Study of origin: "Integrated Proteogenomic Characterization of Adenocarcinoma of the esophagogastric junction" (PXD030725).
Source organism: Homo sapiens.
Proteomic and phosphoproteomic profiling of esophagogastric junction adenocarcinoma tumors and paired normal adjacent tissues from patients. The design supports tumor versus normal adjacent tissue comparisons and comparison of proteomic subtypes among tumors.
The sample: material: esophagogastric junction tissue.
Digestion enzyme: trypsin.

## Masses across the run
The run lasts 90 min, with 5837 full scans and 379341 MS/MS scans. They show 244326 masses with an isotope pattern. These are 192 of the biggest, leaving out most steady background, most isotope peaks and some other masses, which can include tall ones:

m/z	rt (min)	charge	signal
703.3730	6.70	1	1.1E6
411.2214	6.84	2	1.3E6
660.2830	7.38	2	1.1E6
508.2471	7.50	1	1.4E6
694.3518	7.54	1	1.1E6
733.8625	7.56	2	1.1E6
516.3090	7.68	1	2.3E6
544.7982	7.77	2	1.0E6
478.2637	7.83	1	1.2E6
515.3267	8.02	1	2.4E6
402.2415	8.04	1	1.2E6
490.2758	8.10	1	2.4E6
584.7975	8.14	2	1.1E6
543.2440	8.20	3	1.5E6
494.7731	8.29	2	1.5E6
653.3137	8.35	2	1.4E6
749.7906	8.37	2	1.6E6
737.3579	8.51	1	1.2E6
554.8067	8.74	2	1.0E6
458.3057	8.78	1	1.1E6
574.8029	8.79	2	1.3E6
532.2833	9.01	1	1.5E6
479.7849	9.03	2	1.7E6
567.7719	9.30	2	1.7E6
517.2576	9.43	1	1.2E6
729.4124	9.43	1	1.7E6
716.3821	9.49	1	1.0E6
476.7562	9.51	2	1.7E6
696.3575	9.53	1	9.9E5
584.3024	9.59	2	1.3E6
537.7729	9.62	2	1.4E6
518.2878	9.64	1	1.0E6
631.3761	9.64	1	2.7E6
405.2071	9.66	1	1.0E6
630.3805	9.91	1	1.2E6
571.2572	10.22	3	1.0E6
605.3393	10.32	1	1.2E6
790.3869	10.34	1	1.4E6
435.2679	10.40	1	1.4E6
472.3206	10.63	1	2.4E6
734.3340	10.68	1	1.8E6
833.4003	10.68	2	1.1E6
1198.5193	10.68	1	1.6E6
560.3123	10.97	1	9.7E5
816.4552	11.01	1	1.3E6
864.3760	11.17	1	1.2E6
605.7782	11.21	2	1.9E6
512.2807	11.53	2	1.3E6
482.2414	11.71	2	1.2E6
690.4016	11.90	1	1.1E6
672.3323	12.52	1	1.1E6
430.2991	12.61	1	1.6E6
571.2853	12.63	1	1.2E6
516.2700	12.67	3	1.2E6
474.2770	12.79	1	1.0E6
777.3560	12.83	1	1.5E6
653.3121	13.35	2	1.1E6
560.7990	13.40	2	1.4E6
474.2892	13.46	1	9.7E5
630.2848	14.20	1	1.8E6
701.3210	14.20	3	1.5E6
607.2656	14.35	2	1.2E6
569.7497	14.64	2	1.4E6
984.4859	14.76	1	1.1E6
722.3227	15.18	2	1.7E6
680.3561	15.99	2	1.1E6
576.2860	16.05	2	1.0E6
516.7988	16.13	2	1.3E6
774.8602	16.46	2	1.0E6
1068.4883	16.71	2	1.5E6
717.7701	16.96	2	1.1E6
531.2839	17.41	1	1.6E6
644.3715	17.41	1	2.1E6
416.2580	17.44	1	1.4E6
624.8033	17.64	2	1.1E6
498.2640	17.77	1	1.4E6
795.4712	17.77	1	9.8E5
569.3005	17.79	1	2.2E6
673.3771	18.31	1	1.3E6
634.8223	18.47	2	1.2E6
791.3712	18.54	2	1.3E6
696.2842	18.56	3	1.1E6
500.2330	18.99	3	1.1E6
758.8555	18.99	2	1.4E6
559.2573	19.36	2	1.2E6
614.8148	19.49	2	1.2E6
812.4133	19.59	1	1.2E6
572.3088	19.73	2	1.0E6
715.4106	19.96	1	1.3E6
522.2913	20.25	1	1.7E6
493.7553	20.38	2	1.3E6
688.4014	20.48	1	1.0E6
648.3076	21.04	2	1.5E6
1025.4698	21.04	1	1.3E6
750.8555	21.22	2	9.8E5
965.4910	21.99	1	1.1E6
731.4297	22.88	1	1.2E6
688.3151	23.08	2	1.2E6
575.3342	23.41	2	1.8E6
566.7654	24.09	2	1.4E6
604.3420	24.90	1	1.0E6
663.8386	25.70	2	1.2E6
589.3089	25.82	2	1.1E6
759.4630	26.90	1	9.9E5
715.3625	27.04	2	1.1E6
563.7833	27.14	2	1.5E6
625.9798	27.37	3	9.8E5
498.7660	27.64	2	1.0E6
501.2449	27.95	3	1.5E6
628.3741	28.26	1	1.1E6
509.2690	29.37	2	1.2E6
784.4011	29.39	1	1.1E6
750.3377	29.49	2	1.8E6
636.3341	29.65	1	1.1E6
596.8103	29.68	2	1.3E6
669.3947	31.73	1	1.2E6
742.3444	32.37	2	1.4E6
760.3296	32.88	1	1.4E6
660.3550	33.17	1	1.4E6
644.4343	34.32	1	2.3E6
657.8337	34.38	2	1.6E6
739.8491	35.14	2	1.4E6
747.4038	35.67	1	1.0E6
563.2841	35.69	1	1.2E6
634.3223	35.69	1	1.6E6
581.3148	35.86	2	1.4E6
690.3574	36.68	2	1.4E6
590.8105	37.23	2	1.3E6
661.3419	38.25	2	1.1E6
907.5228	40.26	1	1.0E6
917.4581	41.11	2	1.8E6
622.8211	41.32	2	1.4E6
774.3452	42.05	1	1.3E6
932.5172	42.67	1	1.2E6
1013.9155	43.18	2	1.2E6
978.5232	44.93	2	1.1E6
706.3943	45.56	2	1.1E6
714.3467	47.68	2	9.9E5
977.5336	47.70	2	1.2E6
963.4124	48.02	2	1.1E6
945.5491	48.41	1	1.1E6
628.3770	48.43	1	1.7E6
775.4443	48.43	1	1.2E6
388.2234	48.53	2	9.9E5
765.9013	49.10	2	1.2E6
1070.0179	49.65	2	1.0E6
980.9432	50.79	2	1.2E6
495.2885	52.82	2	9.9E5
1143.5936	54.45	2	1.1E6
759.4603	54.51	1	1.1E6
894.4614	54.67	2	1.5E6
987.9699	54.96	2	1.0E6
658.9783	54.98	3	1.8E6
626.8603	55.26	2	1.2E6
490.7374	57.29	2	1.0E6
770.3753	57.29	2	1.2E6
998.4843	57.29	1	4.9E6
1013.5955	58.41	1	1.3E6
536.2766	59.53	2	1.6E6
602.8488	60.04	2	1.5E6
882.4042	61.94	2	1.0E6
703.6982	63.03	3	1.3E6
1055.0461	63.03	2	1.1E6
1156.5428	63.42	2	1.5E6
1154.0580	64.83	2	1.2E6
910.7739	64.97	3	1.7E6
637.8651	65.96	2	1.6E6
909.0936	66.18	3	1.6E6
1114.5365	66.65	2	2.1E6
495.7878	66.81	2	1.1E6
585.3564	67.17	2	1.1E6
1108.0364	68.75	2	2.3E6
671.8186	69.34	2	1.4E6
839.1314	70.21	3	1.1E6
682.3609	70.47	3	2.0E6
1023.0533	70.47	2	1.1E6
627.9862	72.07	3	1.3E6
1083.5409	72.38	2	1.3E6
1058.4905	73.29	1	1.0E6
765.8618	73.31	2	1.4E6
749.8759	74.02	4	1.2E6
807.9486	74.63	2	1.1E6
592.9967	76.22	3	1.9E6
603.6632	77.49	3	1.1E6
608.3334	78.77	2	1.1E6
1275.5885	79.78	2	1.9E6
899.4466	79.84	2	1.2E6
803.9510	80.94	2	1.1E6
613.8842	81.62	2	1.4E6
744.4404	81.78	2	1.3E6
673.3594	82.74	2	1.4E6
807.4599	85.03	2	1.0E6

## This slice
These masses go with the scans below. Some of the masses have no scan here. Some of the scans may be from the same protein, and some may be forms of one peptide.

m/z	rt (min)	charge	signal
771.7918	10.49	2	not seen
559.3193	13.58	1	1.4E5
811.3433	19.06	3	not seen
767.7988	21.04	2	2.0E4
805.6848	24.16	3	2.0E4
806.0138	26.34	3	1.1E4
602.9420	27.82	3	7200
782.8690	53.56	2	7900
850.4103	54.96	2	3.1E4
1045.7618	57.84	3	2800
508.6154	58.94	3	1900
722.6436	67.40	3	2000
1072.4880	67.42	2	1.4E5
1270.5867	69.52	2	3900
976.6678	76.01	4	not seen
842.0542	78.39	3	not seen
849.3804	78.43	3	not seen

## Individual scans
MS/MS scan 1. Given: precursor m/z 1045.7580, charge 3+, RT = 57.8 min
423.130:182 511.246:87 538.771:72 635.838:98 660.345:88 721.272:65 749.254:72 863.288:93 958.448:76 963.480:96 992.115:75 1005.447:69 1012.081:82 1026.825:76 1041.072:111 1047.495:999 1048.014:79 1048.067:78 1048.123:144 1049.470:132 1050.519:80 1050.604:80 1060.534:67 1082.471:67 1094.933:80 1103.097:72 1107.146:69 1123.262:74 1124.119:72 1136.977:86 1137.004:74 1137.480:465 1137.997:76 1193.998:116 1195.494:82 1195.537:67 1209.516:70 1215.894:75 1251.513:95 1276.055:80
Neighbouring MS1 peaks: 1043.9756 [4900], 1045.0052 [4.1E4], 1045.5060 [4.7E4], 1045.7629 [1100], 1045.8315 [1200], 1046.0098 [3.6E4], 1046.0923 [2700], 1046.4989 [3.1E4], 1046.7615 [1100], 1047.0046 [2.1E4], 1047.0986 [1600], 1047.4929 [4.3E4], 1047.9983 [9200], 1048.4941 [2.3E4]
Fragment ions: b3 423.13 | b5 749.25 | b6 863.29 | y8 958.45 | y18(2+) 1136.98 | y19(2+) 1194.00
Candidate peptides:
1. FC(+57.02)DYYNPEGQC(+57.02)EWHYQPC(+57.02)GVPC(+57.02)LR | 60%

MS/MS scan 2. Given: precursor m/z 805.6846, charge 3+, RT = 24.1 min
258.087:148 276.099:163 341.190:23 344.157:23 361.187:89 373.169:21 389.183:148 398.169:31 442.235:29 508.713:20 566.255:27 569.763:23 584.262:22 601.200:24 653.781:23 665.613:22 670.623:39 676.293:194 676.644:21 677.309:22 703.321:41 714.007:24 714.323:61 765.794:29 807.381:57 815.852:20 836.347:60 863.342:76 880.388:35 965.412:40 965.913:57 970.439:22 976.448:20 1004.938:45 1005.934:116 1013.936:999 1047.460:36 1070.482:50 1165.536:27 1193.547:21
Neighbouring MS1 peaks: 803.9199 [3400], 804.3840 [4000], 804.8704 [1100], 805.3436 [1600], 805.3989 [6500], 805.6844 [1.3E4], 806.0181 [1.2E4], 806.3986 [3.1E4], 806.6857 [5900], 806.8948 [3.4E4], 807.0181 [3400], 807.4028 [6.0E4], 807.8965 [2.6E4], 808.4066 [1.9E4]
Fragment ions: b3-H2O 258.09 | b3 276.10 | y3 341.19 | a4 361.19 | internal GESV 373.17 | b4 389.18 | y4 442.24 | y5-H2O 584.26 | y12(2+) 653.78 | b14-NH3(2+) 676.29 | y6 703.32 | y7 863.34 | y18(2+) 965.41 | y18(2+) isotope 965.91 | y8 976.45 | y19-H2O(2+) 1004.94 | y19(2+) 1013.94 | y9 1047.46 | y20(2+) 1070.48
Candidate peptides:
1. GSMIPNGESVHDSGAIC(+57.02)TC(+57.02)THGK | 90%

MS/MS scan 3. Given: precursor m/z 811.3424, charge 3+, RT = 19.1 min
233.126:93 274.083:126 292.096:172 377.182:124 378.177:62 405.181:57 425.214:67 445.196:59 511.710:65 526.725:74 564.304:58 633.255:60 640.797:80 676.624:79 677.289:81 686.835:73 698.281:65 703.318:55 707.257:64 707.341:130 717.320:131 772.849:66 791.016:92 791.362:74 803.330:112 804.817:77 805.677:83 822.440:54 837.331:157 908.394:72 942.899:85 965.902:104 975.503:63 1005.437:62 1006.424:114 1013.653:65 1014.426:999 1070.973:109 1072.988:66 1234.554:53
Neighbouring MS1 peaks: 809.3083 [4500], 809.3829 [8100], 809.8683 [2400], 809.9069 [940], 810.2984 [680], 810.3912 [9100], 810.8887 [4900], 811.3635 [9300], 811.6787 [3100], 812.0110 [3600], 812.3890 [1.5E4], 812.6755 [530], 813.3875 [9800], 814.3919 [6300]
Fragment ions: b3-H2O 274.08 | b3 292.10 | b4 405.18 | y4-NH3 425.21 | y6 703.32 | b8 803.33 | parent-NH3(3+) 805.68 | y17(2+) 908.39 | y18(2+) 965.90 | y19-H2O(2+) 1005.44 | y19(2+) 1014.43 | y20(2+) 1070.97
Candidate peptides:
1. GSM(+15.99)IPN(+0.98)GESVHDSGAIC(+57.02)TC(+57.02)THGK | 90%

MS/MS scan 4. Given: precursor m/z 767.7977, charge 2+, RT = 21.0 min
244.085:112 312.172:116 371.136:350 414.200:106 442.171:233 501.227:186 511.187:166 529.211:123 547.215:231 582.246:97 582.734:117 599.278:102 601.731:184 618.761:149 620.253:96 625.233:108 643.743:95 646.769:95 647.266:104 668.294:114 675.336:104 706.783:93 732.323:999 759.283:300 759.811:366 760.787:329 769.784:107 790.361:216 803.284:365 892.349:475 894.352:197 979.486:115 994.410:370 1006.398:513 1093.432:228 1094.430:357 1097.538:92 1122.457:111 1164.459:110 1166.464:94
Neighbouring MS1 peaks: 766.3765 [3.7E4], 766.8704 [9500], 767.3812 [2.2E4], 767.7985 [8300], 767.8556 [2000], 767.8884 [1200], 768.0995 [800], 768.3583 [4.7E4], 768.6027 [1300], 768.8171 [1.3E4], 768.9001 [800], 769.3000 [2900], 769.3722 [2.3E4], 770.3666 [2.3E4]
Fragment ions: y2 312.17 | b3 371.14 | b4 442.17 | b5-H2O 511.19 | b5 529.21 | y8(2+) 547.22 | y9(2+) 582.73 | b6-H2O 625.23 | y5 732.32 | parent-NH3(2+) 759.28 | b7 803.28 | y6 892.35 | y7 1006.40 | y8 1093.43 | y9 1164.46
Candidate peptides:
1. C(+57.02)VQ(-17.03)ASNC(+57.02)PC(+57.02)YHR | 70%

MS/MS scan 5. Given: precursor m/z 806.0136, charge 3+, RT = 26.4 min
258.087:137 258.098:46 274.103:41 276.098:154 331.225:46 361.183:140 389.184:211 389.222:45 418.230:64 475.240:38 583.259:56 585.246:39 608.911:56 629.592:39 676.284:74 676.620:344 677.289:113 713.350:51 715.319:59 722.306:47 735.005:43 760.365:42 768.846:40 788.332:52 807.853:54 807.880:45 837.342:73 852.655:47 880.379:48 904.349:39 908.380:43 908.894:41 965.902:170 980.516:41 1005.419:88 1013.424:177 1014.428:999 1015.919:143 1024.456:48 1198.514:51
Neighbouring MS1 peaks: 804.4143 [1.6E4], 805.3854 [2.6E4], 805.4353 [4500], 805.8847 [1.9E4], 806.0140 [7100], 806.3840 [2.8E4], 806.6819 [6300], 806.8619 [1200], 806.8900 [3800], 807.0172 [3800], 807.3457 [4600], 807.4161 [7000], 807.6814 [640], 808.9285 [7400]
Relative to scan 2, the neutral mass is about 0.99 Da heavier. Recurring here: scan 2's b3 and b4. Shifted by that mass, divided by the ion's charge: that scan's y18(2+) to 965.90, y19(2+) to 1014.43.
Fragment ions: b3-H2O 258.09 | internal GES 274.10 | b3 276.10 | b4 389.18 | y5-NH3 585.25 | b14-H2O(2+) 676.28 | y13(2+) 722.31 | y17(2+) 908.38 | y18(2+) 965.90 | y19-H2O(2+) 1005.42 | y19(2+) 1014.43
Candidate peptides:
1. GSMIPN(+0.98)GESVHDSGAIC(+57.02)TC(+57.02)THGK | 55%

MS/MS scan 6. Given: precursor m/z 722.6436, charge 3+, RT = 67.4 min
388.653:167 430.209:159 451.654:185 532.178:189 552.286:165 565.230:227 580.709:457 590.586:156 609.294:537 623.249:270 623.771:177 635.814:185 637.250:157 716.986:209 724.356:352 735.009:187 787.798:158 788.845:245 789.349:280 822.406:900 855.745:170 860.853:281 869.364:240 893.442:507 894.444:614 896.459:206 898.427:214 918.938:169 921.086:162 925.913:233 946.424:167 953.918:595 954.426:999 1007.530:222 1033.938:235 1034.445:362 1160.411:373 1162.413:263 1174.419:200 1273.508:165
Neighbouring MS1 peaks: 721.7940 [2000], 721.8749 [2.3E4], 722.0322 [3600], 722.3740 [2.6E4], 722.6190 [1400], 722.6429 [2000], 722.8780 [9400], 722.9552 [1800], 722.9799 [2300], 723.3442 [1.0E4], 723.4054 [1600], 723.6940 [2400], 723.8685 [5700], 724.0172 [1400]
Fragment ions: b4 430.21 | y5 609.29 | parent-NH3(3+) 716.99 | y14(2+) 788.85 | y14(2+) isotope 789.35 | y7 822.41 | y8 893.44 | y17(2+) 953.92 | y17(2+) isotope 954.43 | y18(2+) 1033.94 | y18(2+) isotope 1034.45 | b10 1160.41 | b11 1273.51
Candidate peptides:
1. VC(+57.02)GLC(+57.02)GNFDDIAVNDFATR and a sodium ion in place of a proton (+21.982 Da), position not fixed by the fragments | 40%

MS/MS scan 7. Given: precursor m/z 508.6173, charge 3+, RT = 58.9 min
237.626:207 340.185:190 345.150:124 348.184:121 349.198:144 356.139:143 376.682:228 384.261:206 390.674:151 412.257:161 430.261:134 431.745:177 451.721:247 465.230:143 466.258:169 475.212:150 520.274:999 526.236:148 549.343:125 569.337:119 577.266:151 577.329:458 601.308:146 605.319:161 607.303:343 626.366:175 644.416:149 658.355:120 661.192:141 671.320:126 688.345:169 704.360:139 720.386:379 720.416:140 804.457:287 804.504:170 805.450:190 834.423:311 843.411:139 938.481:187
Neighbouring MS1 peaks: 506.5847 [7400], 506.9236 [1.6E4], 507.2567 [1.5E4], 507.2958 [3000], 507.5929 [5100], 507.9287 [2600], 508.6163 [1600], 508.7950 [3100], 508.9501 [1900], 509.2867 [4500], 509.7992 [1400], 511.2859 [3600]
Fragment ions: b4-H2O 412.26 | b4 430.26 | y4 520.27 | b5 577.33 | y5 607.30 | y6 720.39 | b7 804.46 | y7 834.42
Candidate peptides:
1. KTSIFINLSPEFK | 99%

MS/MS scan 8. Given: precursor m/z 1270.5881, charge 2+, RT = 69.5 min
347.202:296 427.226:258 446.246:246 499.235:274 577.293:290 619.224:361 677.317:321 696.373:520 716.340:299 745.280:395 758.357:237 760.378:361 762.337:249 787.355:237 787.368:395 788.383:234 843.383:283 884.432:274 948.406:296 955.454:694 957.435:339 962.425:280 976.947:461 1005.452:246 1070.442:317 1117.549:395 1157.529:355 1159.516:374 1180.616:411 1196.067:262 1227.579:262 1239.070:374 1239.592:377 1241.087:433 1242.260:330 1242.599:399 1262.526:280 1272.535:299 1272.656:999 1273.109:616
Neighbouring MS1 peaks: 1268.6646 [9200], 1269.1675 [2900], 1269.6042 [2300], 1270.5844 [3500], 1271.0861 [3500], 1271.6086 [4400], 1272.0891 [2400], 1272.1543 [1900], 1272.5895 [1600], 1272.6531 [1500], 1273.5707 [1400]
Fragment ions: internal PVC(+57.02)AA 499.24 | b7 716.34 | b8 787.37 | y6 843.38 | b9 884.43 | b10 955.45 | y17(2+) 976.95 | y18(2+) 1005.45 | y8-NH3 1070.44
Candidate peptides:
1. LSC(+57.02)IGGQAPAPVC(+57.02)AAPM(+15.99)VFFDC(+57.02)R | 90%

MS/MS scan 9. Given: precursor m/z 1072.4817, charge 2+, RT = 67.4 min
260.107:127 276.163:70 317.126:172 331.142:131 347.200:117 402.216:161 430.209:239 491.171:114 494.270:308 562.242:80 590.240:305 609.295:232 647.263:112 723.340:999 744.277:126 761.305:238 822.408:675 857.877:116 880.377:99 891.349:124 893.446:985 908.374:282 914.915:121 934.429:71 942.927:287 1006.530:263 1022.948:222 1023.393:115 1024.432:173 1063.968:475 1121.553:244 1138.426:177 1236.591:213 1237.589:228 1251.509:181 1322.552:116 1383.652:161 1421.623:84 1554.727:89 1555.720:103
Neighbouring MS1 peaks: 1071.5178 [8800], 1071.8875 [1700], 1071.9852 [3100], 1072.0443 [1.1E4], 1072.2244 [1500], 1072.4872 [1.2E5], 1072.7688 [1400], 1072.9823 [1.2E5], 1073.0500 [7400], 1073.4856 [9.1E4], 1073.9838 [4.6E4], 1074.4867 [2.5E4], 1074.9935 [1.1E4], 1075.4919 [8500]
Fragment ions: b2 260.11 | y2 276.16 | b3 317.13 | internal C(+57.02)GL 331.14 | y3 347.20 | a4 402.22 | b4 430.21 | internal C(+57.02)GLC(+57.02) 491.17 | y4 494.27 | a5 562.24 | b5 590.24 | y5 609.30 | b6 647.26 | y6 723.34 | b7-NH3 744.28 | b7 761.31 | y7 822.41 | y15(2+) 857.88 | a8 880.38 | b8-NH3 891.35 | y8 893.45 | b8 908.37 | y17(2+) 942.93 | y9 1006.53 | y18(2+) 1022.95 | b9 1023.39 | parent-NH3(2+) 1063.97 | y10 1121.55 | b10 1138.43 | y11 1236.59 | y11 isotope 1237.59 | b11 1251.51 | b12 1322.55 | y12 1383.65 | b13 1421.62 | y14 1554.73 | y14 isotope 1555.72
Candidate peptides:
1. VC(+57.02)GLC(+57.02)GNFDDIAVNDFATR | 99%

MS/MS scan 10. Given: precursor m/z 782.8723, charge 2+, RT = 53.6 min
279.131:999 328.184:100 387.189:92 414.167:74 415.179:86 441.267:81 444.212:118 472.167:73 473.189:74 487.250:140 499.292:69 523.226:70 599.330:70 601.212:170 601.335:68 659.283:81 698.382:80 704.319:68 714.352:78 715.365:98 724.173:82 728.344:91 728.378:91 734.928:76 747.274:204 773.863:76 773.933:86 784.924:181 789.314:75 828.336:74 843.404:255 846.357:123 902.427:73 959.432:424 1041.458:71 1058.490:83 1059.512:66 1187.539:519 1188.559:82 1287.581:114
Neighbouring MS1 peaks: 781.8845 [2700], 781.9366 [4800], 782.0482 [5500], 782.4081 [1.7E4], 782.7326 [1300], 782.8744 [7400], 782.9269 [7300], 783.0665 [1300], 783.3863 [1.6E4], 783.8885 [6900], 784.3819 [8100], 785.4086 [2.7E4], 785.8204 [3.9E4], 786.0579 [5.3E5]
Fragment ions: y2 279.13 | b3 328.18 | b4 441.27 | b6 599.33 | y6-H2O 704.32 | parent-H2O(2+) 773.86 | b8 843.40 | b10-NH3 1041.46 | b10 1058.49 | b11 1187.54
Candidate peptides:
1. VEVIGTDESQEVPY | 99%

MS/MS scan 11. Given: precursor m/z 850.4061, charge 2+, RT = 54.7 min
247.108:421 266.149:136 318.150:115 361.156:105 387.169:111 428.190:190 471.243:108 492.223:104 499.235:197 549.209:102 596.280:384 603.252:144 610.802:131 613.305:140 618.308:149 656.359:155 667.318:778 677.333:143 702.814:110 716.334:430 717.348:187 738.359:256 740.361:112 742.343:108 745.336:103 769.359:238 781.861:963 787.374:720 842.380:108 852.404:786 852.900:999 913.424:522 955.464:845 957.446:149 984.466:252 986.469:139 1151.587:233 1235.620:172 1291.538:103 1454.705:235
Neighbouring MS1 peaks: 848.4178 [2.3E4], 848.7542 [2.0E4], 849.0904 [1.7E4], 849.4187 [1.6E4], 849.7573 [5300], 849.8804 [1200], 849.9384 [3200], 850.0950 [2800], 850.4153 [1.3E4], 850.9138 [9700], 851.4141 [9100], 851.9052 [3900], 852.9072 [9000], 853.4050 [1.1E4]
Against scan 8, the neutral mass is about 840.36 Da lighter. The peaks in common include scan 8's b7, b8 and b10.
Fragment ions: y2 247.11 | internal PAP 266.15 | y3 318.15 | b3 361.16 | internal PVC(+57.02)AA 499.24 | y5 549.21 | internal PAPVC(+57.02)A 596.28 | b7 716.33 | y7 745.34 | b8-H2O 769.36 | b8 787.37 | y9 913.42 | b10 955.46 | y10 984.47 | b12 1151.59
Candidate peptides:
1. LSC(+57.02)IGGQAPAPVC(+57.02)AAPM | 90%

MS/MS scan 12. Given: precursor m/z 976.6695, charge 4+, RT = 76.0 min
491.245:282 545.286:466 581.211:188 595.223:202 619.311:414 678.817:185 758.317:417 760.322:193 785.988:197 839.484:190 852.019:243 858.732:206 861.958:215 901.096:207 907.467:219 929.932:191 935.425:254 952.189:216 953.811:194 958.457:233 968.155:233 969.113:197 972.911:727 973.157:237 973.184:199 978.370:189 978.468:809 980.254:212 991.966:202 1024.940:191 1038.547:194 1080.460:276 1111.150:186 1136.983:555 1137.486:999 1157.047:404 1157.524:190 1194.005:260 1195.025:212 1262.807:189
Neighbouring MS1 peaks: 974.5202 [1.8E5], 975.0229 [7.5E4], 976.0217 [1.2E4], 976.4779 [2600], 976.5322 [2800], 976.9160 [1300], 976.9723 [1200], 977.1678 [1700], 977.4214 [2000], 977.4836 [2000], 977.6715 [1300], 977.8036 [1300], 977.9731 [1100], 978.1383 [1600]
Fragment ions: y4 545.29 | y8 958.46 | y18(2+) 1136.98 | y18(2+) isotope 1137.49 | y19(2+) 1194.01
Candidate peptides:
1. TPSIC(+57.02)PLFC(+57.02)DYYNPEGQC(+57.02)EWHYQPC(+57.02)GVPC(+57.02)LR | 60%

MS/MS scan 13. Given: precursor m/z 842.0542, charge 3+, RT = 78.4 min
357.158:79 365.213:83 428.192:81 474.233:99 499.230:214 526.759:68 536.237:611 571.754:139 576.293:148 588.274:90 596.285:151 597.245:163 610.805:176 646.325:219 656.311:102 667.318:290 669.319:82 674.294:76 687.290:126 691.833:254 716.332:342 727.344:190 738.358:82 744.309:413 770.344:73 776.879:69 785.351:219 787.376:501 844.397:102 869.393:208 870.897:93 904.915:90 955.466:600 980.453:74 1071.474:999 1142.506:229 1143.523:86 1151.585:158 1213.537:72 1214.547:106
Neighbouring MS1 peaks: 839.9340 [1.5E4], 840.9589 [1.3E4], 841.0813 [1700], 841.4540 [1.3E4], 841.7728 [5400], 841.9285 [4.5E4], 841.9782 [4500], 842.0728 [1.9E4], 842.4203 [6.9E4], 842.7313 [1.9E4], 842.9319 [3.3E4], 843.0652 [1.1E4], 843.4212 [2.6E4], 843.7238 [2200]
Compared with scan 8, the neutral mass is about 16.02 Da lighter. Recurring here: scan 8's b7, b8 and b10.
Fragment ions: internal PVC(+57.02) 357.16 | internal PAPV 365.21 | internal APVC(+57.02) 428.19 | b4 474.23 | internal PVC(+57.02)AA 499.23 | y8(2+) 536.24 | y9(2+) 571.75 | b6 588.27 | internal PAPVC(+57.02)A 596.29 | y4 597.25 | y11(2+) 687.29 | b7 716.33 | y5 744.31 | b8-NH3 770.34 | y13(2+) 785.35 | b8 787.38 | y15(2+) 869.39 | y16(2+) 904.92 | b10 955.47 | y8 1071.47 | y9 1142.51 | b12 1151.59 | y10 1213.54 | y10 isotope 1214.55
Candidate peptides:
1. LSC(+57.02)IGGQAPAPVC(+57.02)AAPMVFFDC(+57.02)R | 99%

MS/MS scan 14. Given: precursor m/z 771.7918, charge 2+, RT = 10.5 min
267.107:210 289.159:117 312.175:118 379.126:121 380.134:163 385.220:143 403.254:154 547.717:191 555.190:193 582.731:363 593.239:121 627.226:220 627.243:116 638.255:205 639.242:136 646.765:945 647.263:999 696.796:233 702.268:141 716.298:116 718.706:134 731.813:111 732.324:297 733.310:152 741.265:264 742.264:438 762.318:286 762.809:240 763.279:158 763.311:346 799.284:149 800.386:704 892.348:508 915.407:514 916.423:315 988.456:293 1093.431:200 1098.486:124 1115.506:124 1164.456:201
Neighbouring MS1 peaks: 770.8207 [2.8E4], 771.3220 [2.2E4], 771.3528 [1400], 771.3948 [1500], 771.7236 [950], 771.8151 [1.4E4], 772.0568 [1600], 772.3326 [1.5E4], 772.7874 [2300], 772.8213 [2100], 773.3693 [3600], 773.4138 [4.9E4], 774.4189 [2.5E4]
Fragment ions: y2 312.18 | b3 379.13 | y9(2+) 582.73 | y10-NH3(2+) 638.26 | y10(2+) 646.77 | y10(2+) isotope 647.26 | y5 732.32 | parent-NH3(2+) 763.28 | y6 892.35 | y8 1093.43 | y9 1164.46
Candidate peptides:
1. C(+47.98)VQASNC(+57.02)PC(+57.02)YHR | 85%

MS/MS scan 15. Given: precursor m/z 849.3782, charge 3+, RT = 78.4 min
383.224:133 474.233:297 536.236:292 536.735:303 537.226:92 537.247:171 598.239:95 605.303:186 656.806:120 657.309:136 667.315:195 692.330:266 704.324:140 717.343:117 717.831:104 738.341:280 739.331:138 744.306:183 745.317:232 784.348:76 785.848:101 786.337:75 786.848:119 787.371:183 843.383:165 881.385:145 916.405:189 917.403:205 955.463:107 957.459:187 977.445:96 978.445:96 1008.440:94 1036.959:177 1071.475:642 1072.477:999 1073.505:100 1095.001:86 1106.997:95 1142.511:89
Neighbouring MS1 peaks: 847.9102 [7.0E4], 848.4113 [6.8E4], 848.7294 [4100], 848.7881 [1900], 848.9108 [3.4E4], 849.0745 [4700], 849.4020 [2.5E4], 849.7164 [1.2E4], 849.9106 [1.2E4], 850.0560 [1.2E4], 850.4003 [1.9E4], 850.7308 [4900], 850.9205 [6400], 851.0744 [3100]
Fragment ions: no assignments
Candidate peptides: unassigned

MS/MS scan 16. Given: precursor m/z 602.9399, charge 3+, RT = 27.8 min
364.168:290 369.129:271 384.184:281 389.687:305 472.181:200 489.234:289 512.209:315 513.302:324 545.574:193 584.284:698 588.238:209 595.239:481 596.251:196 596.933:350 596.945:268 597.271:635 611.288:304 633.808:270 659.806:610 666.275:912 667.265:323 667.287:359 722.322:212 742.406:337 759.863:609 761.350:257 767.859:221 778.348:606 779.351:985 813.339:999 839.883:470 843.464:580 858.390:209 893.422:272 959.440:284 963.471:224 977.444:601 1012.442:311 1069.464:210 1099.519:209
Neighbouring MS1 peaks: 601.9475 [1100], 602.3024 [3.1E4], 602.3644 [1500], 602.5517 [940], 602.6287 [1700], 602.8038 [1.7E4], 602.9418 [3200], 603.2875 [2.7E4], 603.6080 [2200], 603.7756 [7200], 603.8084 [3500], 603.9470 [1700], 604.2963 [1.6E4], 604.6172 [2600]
Fragment ions: y3 364.17 | internal AC(+57.02)H 369.13 | b7-H2O(2+) 389.69 | b4-NH3 472.18 | b9-NH3(2+) 489.23 | b5-H2O 584.28 | y5 595.24 | parent-H2O(3+) 596.95 | parent-NH3(3+) 597.27 | b12-NH3(2+) 633.81 | y12(2+) 659.81 | y6 666.28 | b13(2+) 722.32 | y14(2+) 759.86 | b7-NH3 779.35 | y7 813.34 | y15(2+) 839.88 | b8 893.42 | b9-NH3 977.44
Candidate peptides:
1. QC(+57.02)SILHGPTFAAC(+57.02)HAH | 99%

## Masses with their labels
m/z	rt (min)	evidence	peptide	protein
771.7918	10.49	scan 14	C(+47.98)VQASNC(+57.02)PC(+57.02)YHR	MUC5AC
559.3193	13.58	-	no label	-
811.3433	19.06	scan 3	GSM(+15.99)IPN(+0.98)GESVHDSGAIC(+57.02)TC(+57.02)THGK	MUC5AC
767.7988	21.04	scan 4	C(+57.02)VQ(-17.03)ASNC(+57.02)PC(+57.02)YHR (uncertain)	MUC5AC, if the peptide is right
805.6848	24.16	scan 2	GSMIPNGESVHDSGAIC(+57.02)TC(+57.02)THGK	MUC5AC
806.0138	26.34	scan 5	GSMIPN(+0.98)GESVHDSGAIC(+57.02)TC(+57.02)THGK (uncertain)	MUC5AC, if the peptide is right
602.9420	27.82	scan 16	QC(+57.02)SILHGPTFAAC(+57.02)HAH	MUC5AC
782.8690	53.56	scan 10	VEVIGTDESQEVPY	MUC5AC
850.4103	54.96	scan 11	LSC(+57.02)IGGQAPAPVC(+57.02)AAPM	MUC5AC
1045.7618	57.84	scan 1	FC(+57.02)DYYNPEGQC(+57.02)EWHYQPC(+57.02)GVPC(+57.02)LR (uncertain)	MUC5AC, if the peptide is right
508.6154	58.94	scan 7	KTSIFINLSPEFK	MUC5AC
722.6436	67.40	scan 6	VC(+57.02)GLC(+57.02)GNFDDIAVNDFATR, carrying a sodium ion in place of a proton (+21.982 Da) at an undetermined site (only a guess)	MUC5AC, if the peptide is right
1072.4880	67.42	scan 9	VC(+57.02)GLC(+57.02)GNFDDIAVNDFATR	MUC5AC
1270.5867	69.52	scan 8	LSC(+57.02)IGGQAPAPVC(+57.02)AAPM(+15.99)VFFDC(+57.02)R	MUC5AC
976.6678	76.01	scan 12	TPSIC(+57.02)PLFC(+57.02)DYYNPEGQC(+57.02)EWHYQPC(+57.02)GVPC(+57.02)LR (uncertain)	MUC5AC, if the peptide is right
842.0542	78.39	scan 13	LSC(+57.02)IGGQAPAPVC(+57.02)AAPMVFFDC(+57.02)R	MUC5AC
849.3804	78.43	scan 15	no label	-

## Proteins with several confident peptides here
- Scans 2, 3, 7, 8, 9, 10, 11, 13, 14 and 16: 8 peptides of Mucin-5AC (MUC5AC, P98088). These scans cover residues 755-812, 980-993, 1017-1029, 1032-1050 and 1094-1109 of its 5654 residues. Scans 1, 4, 5, 6 and 12 may belong here too.